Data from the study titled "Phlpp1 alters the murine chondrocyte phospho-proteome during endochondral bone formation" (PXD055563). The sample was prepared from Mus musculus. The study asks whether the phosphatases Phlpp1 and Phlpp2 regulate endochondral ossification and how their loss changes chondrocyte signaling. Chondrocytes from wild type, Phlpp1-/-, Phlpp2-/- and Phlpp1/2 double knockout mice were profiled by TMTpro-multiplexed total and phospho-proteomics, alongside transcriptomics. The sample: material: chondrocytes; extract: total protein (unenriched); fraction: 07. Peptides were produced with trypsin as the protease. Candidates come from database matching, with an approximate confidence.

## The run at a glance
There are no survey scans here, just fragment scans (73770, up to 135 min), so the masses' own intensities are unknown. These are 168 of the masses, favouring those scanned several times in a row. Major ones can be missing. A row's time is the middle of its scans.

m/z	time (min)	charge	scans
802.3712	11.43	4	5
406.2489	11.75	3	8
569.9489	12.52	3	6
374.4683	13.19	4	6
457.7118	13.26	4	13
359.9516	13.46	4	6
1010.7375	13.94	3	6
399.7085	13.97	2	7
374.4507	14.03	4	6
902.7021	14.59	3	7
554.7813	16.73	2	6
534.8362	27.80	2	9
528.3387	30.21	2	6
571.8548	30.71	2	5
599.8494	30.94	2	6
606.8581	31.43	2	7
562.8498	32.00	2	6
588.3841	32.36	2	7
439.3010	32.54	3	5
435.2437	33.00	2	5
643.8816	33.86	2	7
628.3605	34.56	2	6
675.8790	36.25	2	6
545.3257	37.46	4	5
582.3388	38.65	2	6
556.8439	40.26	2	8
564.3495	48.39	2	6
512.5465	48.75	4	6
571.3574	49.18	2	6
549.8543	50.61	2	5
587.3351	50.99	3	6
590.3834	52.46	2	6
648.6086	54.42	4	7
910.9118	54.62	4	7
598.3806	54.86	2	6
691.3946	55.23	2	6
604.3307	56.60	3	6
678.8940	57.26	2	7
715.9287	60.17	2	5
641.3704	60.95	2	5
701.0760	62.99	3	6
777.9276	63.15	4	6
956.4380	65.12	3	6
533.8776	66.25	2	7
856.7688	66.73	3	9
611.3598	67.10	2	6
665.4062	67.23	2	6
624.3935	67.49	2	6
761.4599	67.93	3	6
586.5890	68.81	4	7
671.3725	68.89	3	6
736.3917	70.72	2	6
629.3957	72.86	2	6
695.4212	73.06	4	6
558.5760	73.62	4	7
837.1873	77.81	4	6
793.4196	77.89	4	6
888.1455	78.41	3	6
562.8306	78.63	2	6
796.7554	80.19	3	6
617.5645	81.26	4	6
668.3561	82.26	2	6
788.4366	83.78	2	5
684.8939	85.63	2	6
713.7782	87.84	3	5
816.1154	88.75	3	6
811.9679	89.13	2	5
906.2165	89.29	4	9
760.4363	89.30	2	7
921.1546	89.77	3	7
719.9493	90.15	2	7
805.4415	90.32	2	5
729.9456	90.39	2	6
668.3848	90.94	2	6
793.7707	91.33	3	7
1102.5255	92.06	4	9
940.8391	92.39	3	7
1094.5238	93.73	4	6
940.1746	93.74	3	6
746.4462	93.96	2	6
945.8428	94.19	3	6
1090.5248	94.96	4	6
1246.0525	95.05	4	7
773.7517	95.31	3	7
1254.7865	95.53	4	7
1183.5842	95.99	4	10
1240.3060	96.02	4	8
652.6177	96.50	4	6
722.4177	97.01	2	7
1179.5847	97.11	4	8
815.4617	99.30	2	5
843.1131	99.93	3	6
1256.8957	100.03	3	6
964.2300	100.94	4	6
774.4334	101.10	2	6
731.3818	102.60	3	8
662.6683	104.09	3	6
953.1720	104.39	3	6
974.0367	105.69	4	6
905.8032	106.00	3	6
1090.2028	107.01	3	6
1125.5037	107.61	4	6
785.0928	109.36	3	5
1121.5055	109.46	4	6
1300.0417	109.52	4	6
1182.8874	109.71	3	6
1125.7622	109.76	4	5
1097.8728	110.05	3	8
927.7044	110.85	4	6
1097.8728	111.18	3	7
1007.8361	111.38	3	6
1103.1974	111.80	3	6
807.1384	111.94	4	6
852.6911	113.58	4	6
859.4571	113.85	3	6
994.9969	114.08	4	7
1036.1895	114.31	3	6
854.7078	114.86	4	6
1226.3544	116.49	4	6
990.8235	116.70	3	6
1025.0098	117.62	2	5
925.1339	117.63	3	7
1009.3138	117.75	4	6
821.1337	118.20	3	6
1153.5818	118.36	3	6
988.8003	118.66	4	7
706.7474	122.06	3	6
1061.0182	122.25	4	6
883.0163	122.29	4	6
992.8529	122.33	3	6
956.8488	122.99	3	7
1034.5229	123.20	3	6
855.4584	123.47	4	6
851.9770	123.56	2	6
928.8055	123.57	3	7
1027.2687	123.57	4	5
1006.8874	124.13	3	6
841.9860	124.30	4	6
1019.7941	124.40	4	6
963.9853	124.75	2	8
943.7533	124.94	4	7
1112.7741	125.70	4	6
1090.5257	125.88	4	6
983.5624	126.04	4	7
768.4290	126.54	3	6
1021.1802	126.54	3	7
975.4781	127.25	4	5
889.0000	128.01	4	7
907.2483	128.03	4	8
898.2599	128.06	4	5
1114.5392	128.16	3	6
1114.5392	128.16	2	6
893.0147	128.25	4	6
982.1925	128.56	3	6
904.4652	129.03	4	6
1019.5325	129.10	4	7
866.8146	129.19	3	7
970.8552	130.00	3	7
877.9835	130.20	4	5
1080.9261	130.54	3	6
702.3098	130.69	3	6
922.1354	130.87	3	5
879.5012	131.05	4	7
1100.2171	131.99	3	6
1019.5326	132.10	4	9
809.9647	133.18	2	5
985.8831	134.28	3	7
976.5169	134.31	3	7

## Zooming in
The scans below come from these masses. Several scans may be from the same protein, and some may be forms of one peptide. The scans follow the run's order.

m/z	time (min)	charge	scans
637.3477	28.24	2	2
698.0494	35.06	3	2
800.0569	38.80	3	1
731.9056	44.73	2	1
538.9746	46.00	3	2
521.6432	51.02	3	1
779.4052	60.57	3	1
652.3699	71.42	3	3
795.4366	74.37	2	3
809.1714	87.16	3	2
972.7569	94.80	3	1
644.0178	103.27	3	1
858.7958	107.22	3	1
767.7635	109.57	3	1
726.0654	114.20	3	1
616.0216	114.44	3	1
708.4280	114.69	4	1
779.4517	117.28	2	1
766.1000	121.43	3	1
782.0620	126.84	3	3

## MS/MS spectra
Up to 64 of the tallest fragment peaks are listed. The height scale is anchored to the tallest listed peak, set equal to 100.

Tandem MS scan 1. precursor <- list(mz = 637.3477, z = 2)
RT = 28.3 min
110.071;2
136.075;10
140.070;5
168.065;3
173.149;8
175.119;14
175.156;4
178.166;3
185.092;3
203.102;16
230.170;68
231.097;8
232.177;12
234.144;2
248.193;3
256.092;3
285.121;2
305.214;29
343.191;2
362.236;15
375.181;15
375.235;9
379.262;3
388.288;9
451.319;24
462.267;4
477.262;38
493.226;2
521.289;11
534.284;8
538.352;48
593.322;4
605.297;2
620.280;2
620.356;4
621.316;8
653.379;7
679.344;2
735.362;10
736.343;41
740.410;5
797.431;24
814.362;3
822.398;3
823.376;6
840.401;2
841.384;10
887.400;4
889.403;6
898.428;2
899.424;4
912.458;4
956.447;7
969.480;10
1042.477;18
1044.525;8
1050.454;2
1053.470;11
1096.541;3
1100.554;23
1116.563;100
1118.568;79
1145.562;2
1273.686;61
Putative peptide: (tmtpro)-GDGSDSK(tmtpro) (0.99)
Ions assigned: 305.214 whole tag, 362.236 b1, 451.319 y1, 477.262 b2, 534.284 b3, 538.352 y2, 593.322 a4, 621.316 b4, 653.379 y3, 736.343 b5, 740.410 y4, 797.431 y5, 823.376 b6, 912.458 y6, 1273.686 parent

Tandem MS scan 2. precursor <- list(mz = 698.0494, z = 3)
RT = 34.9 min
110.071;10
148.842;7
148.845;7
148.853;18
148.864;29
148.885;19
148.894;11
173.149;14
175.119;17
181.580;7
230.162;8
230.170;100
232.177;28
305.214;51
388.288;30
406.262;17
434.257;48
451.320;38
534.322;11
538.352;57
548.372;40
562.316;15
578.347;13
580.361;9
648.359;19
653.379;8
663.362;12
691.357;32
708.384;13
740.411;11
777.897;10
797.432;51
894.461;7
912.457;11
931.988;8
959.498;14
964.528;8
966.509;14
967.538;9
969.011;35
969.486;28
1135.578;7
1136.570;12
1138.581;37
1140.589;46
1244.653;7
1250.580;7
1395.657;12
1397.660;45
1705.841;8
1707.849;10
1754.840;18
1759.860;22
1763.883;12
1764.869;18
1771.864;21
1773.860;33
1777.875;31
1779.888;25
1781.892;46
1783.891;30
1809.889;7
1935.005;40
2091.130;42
Relative to scan 1, this peptide measures about 818.45 Da heavier. The peaks in common include scan 1's y1, y2, y3, y4, y5 and y6.
Putative peptide: (tmtpro)-EQEK(tmtpro)GDGSDSK(tmtpro) (0.99)
Ions assigned: 305.214 whole tag, 406.262 a1, 434.257 b1, 451.320 y1, 534.322 a2, 538.352 y2, 562.316 b2, 648.359 b6++, 653.379 y3, 663.362 a3, 691.357 b3, 740.411 y4, 777.897 b9++, 797.432 y5, 912.457 y6, 969.486 y7

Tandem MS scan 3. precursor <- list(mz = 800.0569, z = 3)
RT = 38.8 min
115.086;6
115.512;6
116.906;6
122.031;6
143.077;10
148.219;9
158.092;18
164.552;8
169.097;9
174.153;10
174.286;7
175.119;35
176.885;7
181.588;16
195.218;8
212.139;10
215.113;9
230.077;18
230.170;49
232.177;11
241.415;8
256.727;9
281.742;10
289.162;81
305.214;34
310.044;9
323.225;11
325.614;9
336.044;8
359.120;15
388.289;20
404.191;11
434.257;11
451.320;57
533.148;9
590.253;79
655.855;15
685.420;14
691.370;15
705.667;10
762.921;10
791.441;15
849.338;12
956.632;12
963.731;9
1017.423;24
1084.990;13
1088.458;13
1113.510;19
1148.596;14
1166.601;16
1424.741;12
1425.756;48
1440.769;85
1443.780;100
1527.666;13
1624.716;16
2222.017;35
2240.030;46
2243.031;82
Putative peptide: (tmtpro)-ESPRPPAAAEAPAGSDGEDGGR (0.90)
Ions assigned: 158.092 y1-NH3, 175.119 y1, 215.113 y2-NH3, 230.077 internal DGG, 289.162 y3, 305.214 whole tag, 359.120 internal GEDG, 404.191 y4, 434.257 b1, 590.253 y6, 655.855 b10++, 691.370 b11++, 849.338 y9, 1017.423 y11, 1088.458 y12, 1527.666 y17, 1624.716 y18

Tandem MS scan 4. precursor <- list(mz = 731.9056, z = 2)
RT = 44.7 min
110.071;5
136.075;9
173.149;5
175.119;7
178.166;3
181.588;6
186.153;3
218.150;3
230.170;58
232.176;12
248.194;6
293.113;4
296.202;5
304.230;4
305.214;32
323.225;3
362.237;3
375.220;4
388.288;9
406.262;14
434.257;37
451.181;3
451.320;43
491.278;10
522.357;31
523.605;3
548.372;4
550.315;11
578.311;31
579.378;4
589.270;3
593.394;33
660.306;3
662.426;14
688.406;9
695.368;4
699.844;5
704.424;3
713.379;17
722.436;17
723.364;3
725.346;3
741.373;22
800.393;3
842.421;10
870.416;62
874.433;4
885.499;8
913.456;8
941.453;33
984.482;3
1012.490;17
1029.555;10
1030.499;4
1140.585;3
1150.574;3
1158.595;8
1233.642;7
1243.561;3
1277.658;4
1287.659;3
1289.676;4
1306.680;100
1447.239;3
Putative peptide: (tmtpro)-EGSYEAAK(tmtpro) (0.99)
Ions assigned: 136.075 Imm-Y, 293.113 internal YE, 305.214 whole tag, 406.262 a1, 434.257 b1, 451.181 internal SYEA, 451.320 y1, 491.278 b2, 522.357 y2, 550.315 a3, 578.311 b3, 593.394 y3, 704.424 y4-H2O, 713.379 a4, 722.436 y4, 723.364 b4-H2O, 741.373 b4, 842.421 a5, 870.416 b5, 885.499 y5, 913.456 a6, 941.453 b6, 1012.490 b7, 1029.555 y7

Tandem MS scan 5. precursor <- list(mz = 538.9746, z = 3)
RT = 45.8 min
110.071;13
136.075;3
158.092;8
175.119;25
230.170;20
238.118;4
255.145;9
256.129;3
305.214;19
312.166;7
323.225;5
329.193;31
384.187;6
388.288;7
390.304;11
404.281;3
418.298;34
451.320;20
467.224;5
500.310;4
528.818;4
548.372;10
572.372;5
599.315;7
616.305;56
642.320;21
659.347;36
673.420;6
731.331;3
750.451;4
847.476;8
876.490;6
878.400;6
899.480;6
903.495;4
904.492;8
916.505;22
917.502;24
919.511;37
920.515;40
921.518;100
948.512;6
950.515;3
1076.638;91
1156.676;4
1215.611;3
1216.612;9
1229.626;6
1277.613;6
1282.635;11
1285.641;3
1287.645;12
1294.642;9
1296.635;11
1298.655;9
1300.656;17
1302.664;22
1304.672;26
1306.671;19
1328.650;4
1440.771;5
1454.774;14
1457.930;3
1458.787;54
Putative peptide: (tmtpro)-K(tmtpro)FDGTEGPR (0.99)
Ions assigned: 158.092 y1-NH3, 175.119 y1, 255.145 y2-NH3, 305.214 whole tag, 312.166 y3-NH3, 329.193 y3, 500.310 b3++, 528.818 b4++, 616.305 y6, 731.331 y7, 878.400 y8

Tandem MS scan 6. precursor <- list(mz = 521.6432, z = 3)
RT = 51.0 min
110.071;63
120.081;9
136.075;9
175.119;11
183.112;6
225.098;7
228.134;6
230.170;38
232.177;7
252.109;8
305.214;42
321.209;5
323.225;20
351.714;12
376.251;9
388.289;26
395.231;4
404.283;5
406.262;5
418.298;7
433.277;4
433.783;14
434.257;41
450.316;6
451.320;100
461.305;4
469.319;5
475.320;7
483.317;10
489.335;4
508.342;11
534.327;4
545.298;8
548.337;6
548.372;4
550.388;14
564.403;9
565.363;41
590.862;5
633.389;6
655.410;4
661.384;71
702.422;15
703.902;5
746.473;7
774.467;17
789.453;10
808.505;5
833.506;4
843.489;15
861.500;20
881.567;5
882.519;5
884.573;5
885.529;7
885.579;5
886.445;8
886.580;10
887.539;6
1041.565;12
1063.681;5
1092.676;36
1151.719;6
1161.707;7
Putative peptide: (tmtpro)-EINLSHNK(tmtpro) (0.99)
Ions assigned: 110.071 Imm-H, 225.098 internal SH, 228.134 internal IN, 252.109 internal HN, 305.214 whole tag, 351.714 y3++, 395.231 y4++, 406.262 a1, 434.257 b1, 451.320 y1, 548.337 y2-NH3, 565.363 y2, 633.389 a3, 661.384 b3, 702.422 y3, 746.473 a4, 774.467 b4, 789.453 y4, 833.506 a5, 843.489 b5-H2O, 861.500 b5

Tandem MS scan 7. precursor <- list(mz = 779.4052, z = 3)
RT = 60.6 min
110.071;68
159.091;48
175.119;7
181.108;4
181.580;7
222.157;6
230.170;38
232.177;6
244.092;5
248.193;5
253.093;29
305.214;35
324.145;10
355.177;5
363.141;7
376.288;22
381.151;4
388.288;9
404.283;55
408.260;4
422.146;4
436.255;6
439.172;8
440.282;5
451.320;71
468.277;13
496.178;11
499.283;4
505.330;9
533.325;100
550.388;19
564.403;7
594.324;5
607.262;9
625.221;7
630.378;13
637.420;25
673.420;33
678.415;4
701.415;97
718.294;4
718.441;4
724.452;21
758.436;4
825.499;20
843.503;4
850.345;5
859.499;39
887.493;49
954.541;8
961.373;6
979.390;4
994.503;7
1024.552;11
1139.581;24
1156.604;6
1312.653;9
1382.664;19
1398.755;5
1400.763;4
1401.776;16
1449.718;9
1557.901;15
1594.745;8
Putative peptide: (tmtpro)-VEPAWHDQDETSSVK(tmtpro) (0.99)
Ions assigned: 110.071 Imm-H, 159.091 Imm-W, 244.092 internal DQ, 253.093 internal HD, 305.214 whole tag, 324.145 internal WH, 355.177 internal PAW, 376.288 a1, 381.151 internal HDQ, 404.283 b1, 439.172 internal WHD, 451.320 y1, 496.178 internal HDQD, 505.330 a2, 533.325 b2, 550.388 y2, 607.262 internal PAWHD, 630.378 b3, 637.420 y3, 673.420 a4, 701.415 b4, 724.452 y4, 825.499 y5, 859.499 a5, 887.493 b5, 954.541 y6, 1024.552 b6, 1139.581 b7, 1312.653 y9, 1382.664 b9, 1449.718 y10, 1594.745 b11-H2O

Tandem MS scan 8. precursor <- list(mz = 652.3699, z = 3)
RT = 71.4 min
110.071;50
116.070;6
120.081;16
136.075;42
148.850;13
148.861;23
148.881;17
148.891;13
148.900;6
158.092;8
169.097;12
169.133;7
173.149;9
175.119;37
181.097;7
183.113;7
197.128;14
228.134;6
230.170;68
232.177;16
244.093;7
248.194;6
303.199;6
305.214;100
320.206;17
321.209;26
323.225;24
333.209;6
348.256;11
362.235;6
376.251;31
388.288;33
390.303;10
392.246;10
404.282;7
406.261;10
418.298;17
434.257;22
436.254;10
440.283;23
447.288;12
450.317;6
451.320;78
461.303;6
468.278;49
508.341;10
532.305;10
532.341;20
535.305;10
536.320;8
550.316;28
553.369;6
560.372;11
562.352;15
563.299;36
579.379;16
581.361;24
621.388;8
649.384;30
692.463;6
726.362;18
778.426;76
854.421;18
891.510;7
Putative peptide: (tmtpro)-ASSVEINEEIQK(tmtpro) (0.99)
Ions assigned: 305.214 whole tag, 348.256 a1, 376.251 b1, 451.320 y1, 532.305 b3-H2O, 550.316 b3, 562.352 y2-NH3, 579.379 y2, 621.388 a4, 649.384 b4, 692.463 y3, 778.426 b5, 891.510 b6

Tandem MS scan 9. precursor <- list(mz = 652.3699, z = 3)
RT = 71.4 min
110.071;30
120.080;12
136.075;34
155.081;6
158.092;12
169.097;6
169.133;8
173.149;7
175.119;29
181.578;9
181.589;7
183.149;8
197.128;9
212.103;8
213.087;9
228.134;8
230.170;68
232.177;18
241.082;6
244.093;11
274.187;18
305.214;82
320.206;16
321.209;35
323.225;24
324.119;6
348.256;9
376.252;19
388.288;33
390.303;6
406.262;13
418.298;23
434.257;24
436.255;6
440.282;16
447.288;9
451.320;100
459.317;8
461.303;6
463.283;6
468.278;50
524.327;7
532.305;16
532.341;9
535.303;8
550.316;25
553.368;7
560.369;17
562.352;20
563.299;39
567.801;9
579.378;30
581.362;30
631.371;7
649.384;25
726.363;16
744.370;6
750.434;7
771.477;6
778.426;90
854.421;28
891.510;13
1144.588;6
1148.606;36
The same precursor as scan 8 and at about the same time. Recurring here: scan 8's b1, b3, b4, b5, b6, y1 and y2.
Putative peptide: (tmtpro)-ASSVEINEEIQK(tmtpro) (0.99)
Ions assigned: 305.214 whole tag, 348.256 a1, 376.252 b1, 451.320 y1, 463.283 b2, 532.305 b3-H2O, 550.316 b3, 562.352 y2-NH3, 579.378 y2, 631.371 b4-H2O, 649.384 b4, 750.434 a5, 778.426 b5, 891.510 b6

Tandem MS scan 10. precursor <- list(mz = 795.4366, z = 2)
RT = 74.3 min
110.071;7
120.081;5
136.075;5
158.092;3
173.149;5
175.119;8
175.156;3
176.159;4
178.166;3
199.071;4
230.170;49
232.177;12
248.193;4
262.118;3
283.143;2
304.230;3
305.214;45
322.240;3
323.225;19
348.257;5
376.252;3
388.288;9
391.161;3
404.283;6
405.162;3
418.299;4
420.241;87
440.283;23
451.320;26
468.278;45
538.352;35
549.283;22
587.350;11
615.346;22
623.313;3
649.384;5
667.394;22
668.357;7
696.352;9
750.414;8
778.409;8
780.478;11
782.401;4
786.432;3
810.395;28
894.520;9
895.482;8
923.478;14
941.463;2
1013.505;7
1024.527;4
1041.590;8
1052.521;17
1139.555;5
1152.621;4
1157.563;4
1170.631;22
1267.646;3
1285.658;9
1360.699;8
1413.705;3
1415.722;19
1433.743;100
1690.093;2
Putative peptide: (tmtpro)-N(deam)EFNLESK(tmtpro) (0.99)
Ions assigned: 120.081 Imm-F, 262.118 internal FN, 305.214 whole tag, 391.161 internal EFN, 420.241 b1, 451.320 y1, 538.352 y2, 549.283 b2, 649.384 y3-H2O, 667.394 y3, 668.357 a3, 696.352 b3, 780.478 y4, 782.401 a4, 786.432 parent-H2O++, 810.395 b4, 894.520 y5, 895.482 a5, 923.478 b5, 1024.527 a6, 1041.590 y6, 1052.521 b6, 1139.555 b7, 1152.621 y7-H2O, 1170.631 y7

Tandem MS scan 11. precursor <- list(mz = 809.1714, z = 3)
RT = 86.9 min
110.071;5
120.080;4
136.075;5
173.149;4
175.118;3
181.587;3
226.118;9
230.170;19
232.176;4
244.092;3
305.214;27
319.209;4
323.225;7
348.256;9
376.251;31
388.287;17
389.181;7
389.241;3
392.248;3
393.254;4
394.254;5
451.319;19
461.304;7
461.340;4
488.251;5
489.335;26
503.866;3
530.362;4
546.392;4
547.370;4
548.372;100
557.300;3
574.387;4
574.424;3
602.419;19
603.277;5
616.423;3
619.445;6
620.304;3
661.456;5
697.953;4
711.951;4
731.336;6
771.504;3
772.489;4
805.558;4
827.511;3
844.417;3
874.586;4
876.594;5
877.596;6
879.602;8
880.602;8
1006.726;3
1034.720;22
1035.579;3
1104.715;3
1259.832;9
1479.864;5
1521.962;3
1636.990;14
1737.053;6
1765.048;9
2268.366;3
Putative peptide: (tmtpro)-AIIK(tmtpro)PQYVDQIPK(tmtpro) (0.99)
Ions assigned: 136.075 Imm-Y, 226.118 internal PQ, 244.092 internal DQ, 305.214 whole tag, 348.256 a1, 376.251 b1, 389.181 internal PQY, 451.319 y1, 461.340 a2, 488.251 internal PQYV, 489.335 b2, 530.362 y2-H2O, 546.392 internal IK(tmtpro), 548.372 y2, 574.424 a3, 602.419 b3, 603.277 internal PQYVD, 661.456 y3, 711.951 b7++, 731.336 internal PQYVDQ, 771.504 y4-H2O, 772.489 y4-NH3, 1006.726 a4, 1034.720 b4, 1259.832 b6, 1521.962 b8, 1636.990 b9, 1737.053 a10, 1765.048 b10

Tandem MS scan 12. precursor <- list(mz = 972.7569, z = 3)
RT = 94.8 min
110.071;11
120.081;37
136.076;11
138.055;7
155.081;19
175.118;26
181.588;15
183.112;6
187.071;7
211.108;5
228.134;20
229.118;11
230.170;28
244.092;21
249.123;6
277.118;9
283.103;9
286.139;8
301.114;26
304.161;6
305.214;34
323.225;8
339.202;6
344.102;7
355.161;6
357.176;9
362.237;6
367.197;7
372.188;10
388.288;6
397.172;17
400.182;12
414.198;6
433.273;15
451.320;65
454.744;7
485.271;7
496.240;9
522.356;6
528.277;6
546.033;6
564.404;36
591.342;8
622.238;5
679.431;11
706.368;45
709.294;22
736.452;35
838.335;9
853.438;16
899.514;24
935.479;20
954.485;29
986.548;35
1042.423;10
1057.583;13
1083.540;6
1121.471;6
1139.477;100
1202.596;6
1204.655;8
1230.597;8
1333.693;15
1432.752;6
Putative peptide: (tmtpro)-QTGDFTFEC(cam)NC(cam)LPGFEGSTC(cam)ER (0.99)
Ions assigned: 120.081 Imm-F, 175.118 y1, 304.161 y2, 305.214 whole tag, 433.273 b1, 591.342 b3, 706.368 b4, 709.294 y6, 838.335 y7, 853.438 b5, 954.485 b6, 1042.423 y9, 1083.540 b7-H2O, 1121.471 y10-H2O, 1139.477 y10, 1202.596 a8, 1230.597 b8

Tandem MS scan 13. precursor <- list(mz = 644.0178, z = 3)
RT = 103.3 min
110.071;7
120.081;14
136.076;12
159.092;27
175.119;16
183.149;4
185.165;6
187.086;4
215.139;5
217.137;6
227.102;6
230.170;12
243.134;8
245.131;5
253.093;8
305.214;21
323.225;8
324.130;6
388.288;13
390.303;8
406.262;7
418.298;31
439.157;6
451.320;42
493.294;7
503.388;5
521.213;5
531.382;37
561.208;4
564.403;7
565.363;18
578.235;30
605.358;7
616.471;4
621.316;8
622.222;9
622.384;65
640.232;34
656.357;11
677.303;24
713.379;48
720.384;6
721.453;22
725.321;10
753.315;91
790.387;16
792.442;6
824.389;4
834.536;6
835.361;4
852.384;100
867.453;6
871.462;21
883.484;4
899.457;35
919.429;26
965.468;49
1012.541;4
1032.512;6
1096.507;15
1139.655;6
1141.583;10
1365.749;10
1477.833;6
Putative peptide: DHADSNIVIMLVGNK(tmtpro) (0.99)
Ions assigned: 110.071 Imm-H, 217.137 internal IM-CO, 245.131 internal IM, 253.093 b2, 305.214 whole tag, 324.130 b3, 439.157 b4, 451.320 y1, 565.363 y2, 605.358 y3-NH3, 622.222 b6-H2O, 622.384 y3, 640.232 b6, 721.453 y4, 725.321 a7, 753.315 b7, 824.389 a8, 834.536 y5, 835.361 b8-NH3, 852.384 b8, 965.468 b9, 1096.507 b10

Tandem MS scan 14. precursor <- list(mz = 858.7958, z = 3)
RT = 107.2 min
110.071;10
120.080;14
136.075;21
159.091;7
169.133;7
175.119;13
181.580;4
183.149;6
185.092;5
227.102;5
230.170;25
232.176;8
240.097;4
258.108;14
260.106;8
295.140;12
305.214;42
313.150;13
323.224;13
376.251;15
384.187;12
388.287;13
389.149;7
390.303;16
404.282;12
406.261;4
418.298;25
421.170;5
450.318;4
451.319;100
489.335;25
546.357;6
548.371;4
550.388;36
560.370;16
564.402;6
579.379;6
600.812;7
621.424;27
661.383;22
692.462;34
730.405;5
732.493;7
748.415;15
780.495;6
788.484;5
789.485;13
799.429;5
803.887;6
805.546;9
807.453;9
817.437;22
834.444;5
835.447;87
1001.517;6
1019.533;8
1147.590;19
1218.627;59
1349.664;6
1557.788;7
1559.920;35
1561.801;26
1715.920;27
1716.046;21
Putative peptide: (tmtpro)-ALGDSSPSQAMQEYIAAVK(tmtpro) (0.99)
Ions assigned: 136.075 Imm-Y, 185.092 internal SP, 240.097 internal QE-H2O, 258.108 internal QE, 260.106 internal MQ, 295.140 internal PSQ-H2O, 305.214 whole tag, 313.150 internal PSQ, 376.251 b1, 384.187 internal PSQA, 389.149 internal MQE, 421.170 internal QEY, 451.319 y1, 489.335 b2, 546.357 b3, 550.388 y2, 621.424 y3, 661.383 b4, 692.462 y4, 730.405 b5-H2O, 748.415 b5, 805.546 y5, 807.453 a6, 817.437 b6-H2O, 835.447 b6, 1001.517 b8-H2O, 1019.533 b8, 1147.590 b9, 1218.627 b10, 1349.664 b11

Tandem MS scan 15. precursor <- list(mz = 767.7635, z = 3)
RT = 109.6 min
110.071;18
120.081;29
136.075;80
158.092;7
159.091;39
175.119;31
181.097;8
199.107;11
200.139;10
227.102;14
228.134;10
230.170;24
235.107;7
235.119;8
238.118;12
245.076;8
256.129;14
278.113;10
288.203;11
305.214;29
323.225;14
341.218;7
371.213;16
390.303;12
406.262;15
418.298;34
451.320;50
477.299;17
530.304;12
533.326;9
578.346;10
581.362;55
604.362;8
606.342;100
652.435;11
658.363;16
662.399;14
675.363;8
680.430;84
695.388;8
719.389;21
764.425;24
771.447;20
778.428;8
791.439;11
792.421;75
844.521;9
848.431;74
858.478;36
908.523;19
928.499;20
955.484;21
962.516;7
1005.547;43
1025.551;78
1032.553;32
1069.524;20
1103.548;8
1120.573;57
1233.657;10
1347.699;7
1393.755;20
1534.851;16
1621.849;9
Putative peptide: (tmtpro)-LYVPMPTGIPHENIFIR (0.99)
Ions assigned: 110.071 Imm-H, 120.081 Imm-F, 136.075 Imm-Y, 158.092 y1-NH3, 175.119 y1, 238.118 internal PTG-H2O, 256.129 internal PTG, 288.203 y2, 305.214 whole tag, 390.303 a1, 418.298 b1, 581.362 b2, 652.435 a3, 662.399 y5, 680.430 b3, 791.439 y6, 908.523 b5, 928.499 y7, 1025.551 y8, 1393.755 y12, 1621.849 y14
Likely co-fragmented peptide: (tmtpro)-TAEWYNIDFSLQNQLR (3+, m/z 768.06): 477.299 b2, 530.304 y4, 606.342 b3, 658.363 y5, 771.447 y6, 792.421 b4, 858.478 y7, 955.484 b5, 1005.547 y8, 1069.524 b6, 1120.573 y9, 1233.657 y10, 1347.699 y11

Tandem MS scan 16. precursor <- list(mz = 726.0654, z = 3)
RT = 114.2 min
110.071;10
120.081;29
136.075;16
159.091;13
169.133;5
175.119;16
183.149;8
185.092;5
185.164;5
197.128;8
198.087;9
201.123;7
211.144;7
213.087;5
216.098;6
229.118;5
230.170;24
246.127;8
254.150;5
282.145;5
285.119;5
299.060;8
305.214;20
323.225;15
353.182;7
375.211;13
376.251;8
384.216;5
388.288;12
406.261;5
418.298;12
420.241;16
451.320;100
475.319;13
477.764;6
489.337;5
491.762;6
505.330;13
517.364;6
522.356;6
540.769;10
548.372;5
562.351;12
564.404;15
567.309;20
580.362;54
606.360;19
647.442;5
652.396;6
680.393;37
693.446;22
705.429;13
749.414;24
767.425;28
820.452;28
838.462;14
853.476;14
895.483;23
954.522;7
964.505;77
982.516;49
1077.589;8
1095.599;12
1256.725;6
Putative peptide: (tmtpro)-DFLSAGSLVEC(cam)LEK(tmtpro) (0.99)
Ions assigned: 120.081 Imm-F, 198.087 internal SAG-H2O, 201.123 internal LS, 216.098 internal SAG, 229.118 internal VE, 305.214 whole tag, 420.241 b1, 451.320 y1, 491.762 y5++, 562.351 y2-H2O, 567.309 b2, 580.362 y2, 652.396 a3, 680.393 b3, 693.446 y3, 749.414 b4-H2O, 767.425 b4, 820.452 b5-H2O, 838.462 b5, 853.476 y4, 895.483 b6, 954.522 a7, 964.505 b7-H2O, 982.516 b7, 1077.589 b8-H2O, 1095.599 b8

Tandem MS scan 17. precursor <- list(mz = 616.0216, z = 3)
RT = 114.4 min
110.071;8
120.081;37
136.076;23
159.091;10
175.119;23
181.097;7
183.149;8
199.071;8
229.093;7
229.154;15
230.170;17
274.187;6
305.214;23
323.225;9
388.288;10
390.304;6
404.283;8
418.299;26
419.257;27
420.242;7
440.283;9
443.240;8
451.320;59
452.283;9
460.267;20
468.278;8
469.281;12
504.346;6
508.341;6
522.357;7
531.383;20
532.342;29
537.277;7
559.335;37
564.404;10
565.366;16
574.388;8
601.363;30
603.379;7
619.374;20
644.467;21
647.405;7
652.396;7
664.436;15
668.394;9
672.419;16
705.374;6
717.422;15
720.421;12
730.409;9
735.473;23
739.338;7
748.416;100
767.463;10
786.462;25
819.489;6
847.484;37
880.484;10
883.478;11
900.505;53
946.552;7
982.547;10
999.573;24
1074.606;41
Putative peptide: (tmtpro)-NLSEVVNNIVWVR (0.99)
Ions assigned: 159.091 Imm-W, 175.119 y1, 229.093 internal NN, 274.187 y2, 305.214 whole tag, 419.257 b1, 443.240 y3-NH3, 460.267 y3, 504.346 a2, 532.342 b2, 559.335 y4, 601.363 b3-H2O, 619.374 b3, 672.419 y5, 720.421 a4, 730.409 b4-H2O, 748.416 b4, 786.462 y6, 819.489 a5, 847.484 b5, 883.478 y7-NH3, 900.505 y7, 946.552 b6, 982.547 y8-NH3, 999.573 y8

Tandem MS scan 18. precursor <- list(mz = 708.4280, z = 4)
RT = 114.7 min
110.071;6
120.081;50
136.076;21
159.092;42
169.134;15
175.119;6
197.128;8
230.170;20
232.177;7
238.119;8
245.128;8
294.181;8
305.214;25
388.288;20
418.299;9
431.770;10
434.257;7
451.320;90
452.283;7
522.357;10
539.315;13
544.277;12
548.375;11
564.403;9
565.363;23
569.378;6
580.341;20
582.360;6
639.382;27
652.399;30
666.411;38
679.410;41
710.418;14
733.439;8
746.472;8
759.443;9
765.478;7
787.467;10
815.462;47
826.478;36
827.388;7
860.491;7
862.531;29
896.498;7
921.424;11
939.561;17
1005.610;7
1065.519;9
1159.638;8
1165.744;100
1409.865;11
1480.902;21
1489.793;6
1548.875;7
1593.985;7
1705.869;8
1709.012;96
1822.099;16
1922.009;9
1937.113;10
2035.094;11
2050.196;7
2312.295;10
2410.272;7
Putative peptide: (tmtpro)-EVTVK(tmtpro)PFAIDIFPVTNK(tmtpro) (0.99)
Ions assigned: 120.081 Imm-F, 169.134 internal PV-CO, 197.128 internal PV, 245.128 internal PF, 305.214 whole tag, 431.770 y5++, 434.257 b1, 451.320 y1, 544.277 internal PFAID, 565.363 y2, 666.411 y3, 733.439 b4, 765.478 y4, 862.531 y5, 1165.744 b5, 1409.865 b7, 1480.902 b8, 1593.985 b9, 1709.012 b10, 1822.099 b11

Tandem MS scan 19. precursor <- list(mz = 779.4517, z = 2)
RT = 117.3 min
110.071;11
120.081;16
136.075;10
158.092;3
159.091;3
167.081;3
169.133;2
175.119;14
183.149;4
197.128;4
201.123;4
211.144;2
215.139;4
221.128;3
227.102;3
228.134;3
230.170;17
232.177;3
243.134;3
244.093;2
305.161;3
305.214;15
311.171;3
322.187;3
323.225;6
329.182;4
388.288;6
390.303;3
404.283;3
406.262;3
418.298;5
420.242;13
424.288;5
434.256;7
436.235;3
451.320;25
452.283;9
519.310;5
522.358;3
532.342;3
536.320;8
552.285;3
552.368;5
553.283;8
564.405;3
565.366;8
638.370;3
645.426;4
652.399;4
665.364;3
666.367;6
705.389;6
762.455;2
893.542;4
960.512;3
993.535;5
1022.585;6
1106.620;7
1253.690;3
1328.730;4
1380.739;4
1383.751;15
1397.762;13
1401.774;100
Putative peptide: (tmtpro)-FLSQLEITFR (0.99)
Ions assigned: 120.081 Imm-F, 158.092 y1-NH3, 175.119 y1, 305.161 y2-NH3, 305.214 whole tag, 311.171 internal LSQ-H2O, 322.187 y2, 329.182 internal LSQ, 424.288 a1, 452.283 b1, 536.320 y4, 565.366 b2, 652.399 b3, 665.364 y5, 893.542 b5, 993.535 y8, 1022.585 b6, 1106.620 y9

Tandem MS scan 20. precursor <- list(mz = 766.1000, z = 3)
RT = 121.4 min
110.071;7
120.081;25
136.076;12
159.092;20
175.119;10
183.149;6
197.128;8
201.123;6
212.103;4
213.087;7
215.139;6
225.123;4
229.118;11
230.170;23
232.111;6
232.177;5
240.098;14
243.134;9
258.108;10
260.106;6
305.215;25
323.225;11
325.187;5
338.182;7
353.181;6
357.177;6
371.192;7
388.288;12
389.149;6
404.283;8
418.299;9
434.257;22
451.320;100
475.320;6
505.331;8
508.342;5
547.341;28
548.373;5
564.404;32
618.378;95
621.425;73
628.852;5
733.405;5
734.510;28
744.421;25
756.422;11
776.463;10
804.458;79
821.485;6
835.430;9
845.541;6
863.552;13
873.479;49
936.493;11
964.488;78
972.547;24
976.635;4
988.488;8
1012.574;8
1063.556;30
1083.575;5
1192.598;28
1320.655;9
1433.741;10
Putative peptide: (tmtpro)-ELAWC(cam)VEQLELGLK(tmtpro) (0.99)
Ions assigned: 159.092 Imm-W, 201.123 internal VE-CO, 215.139 internal LE-CO, 225.123 internal LE-H2O, 229.118 internal VE, 232.111 internal C(cam)V-CO, 240.098 internal EQ-H2O, 243.134 internal LE, 258.108 internal EQ, 260.106 internal C(cam)V, 305.215 whole tag, 353.181 internal EQL-H2O, 357.177 internal VEQ, 371.192 internal EQL, 389.149 internal C(cam)VE, 434.257 b1, 451.320 y1, 547.341 b2, 564.404 y2, 618.378 b3, 621.425 y3, 734.510 y4, 776.463 a4, 804.458 b4, 845.541 y5-H2O, 863.552 y5, 936.493 a5, 964.488 b5, 976.635 y6, 1063.556 b6, 1192.598 b7, 1320.655 b8, 1433.741 b9

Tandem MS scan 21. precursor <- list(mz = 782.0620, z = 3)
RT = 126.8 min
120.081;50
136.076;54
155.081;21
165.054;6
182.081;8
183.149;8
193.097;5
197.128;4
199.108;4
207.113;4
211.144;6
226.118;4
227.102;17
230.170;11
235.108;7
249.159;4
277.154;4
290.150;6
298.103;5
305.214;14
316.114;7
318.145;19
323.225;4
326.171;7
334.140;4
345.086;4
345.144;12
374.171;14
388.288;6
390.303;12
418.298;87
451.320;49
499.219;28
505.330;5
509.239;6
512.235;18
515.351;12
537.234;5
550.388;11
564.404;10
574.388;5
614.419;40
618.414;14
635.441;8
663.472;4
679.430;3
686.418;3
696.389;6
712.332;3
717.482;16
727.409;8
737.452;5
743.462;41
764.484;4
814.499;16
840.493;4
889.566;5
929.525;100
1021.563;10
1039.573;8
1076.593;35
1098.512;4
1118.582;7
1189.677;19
Putative peptide: (tmtpro)-IPVEADFLYAYSTAPGYY (0.99)
Ions assigned: 120.081 Imm-F, 136.076 Imm-Y, 155.081 internal PG, 182.081 y1, 197.128 internal PV, 207.113 internal YA-CO, 226.118 internal APG, 235.108 internal YA, 249.159 internal LY-CO, 277.154 internal LY, 298.103 internal EAD-H2O, 305.214 whole tag, 316.114 internal EAD, 318.145 internal PGY, 326.171 internal PVE, 334.140 internal ADF, 345.144 y2, 390.303 a1, 418.298 b1, 499.219 y4, 512.235 internal PVEAD, 515.351 b2, 614.419 b3, 743.462 b4, 814.499 b5, 929.525 b6, 1076.593 b7, 1189.677 b8

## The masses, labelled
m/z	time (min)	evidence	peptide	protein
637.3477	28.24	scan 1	(tmtpro)-GDGSDSK(tmtpro)	Larp1
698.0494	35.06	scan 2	(tmtpro)-EQEK(tmtpro)GDGSDSK(tmtpro)	Larp1
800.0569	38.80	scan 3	(tmtpro)-ESPRPPAAAEAPAGSDGEDGGR	Larp1
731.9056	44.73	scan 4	(tmtpro)-EGSYEAAK(tmtpro)	Notch2 (or a close relative)
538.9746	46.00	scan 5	(tmtpro)-K(tmtpro)FDGTEGPR	Larp1
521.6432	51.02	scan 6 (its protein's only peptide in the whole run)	(tmtpro)-EINLSHNK(tmtpro)	Omd (rests on one peptide)
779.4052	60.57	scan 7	(tmtpro)-VEPAWHDQDETSSVK(tmtpro)	Larp1
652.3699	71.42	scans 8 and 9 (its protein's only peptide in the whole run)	(tmtpro)-ASSVEINEEIQK(tmtpro)	Hs6st2 (rests on one peptide)
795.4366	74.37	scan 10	(tmtpro)-N(deam)EFNLESK(tmtpro)	Rab11b (or a close relative)
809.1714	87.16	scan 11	(tmtpro)-AIIK(tmtpro)PQYVDQIPK(tmtpro)	Abce1
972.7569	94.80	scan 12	(tmtpro)-QTGDFTFEC(cam)NC(cam)LPGFEGSTC(cam)ER	Notch2
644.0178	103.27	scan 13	DHADSNIVIMLVGNK(tmtpro)	Rab11b (or a close relative)
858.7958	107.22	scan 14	(tmtpro)-ALGDSSPSQAMQEYIAAVK(tmtpro)	Acbd6
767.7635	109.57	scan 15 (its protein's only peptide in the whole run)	(tmtpro)-LYVPMPTGIPHENIFIR	Abhd13 (rests on one peptide)
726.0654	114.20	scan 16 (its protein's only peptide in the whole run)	(tmtpro)-DFLSAGSLVEC(cam)LEK(tmtpro)	Msantd2 (rests on one peptide)
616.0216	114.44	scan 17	(tmtpro)-NLSEVVNNIVWVR	Dync2h1
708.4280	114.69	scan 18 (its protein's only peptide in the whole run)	(tmtpro)-EVTVK(tmtpro)PFAIDIFPVTNK(tmtpro)	Sumf2 (rests on one peptide)
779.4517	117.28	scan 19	(tmtpro)-FLSQLEITFR	Abce1
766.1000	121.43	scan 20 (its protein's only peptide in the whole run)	(tmtpro)-ELAWC(cam)VEQLELGLK(tmtpro)	UPF0488 protein C8orf33 homolog (Q3U6N9) (rests on one peptide)
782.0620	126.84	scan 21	(tmtpro)-IPVEADFLYAYSTAPGYY	Casp3

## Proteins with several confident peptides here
- Scans 1, 2, 3, 5 and 7: 5 peptides of La-related protein 1 (Larp1, Q6ZQ58). These scans cover residues 67-88, 181-191, 287-301 and 342-350 of its 1072 residues.
- Scans 4 and 12: 2 peptides of Neurogenic locus notch homolog protein 2 (Notch2, O35516). These scans cover residues 238-259 and 2021-2028 of its 2473 residues. 1 of the peptides could also come from a close relative.
- Scans 10 and 13: 2 peptides of Ras-related protein Rab-11B (Rab11b, P46638). These scans cover residues 34-41 and 111-125 of its 218 residues. Each could also come from a close relative.
- Scans 11 and 19: 2 peptides of ATP-binding cassette sub-family E member 1 (Abce1, P61222). These scans cover residues 166-178 and 558-567 of its 599 residues.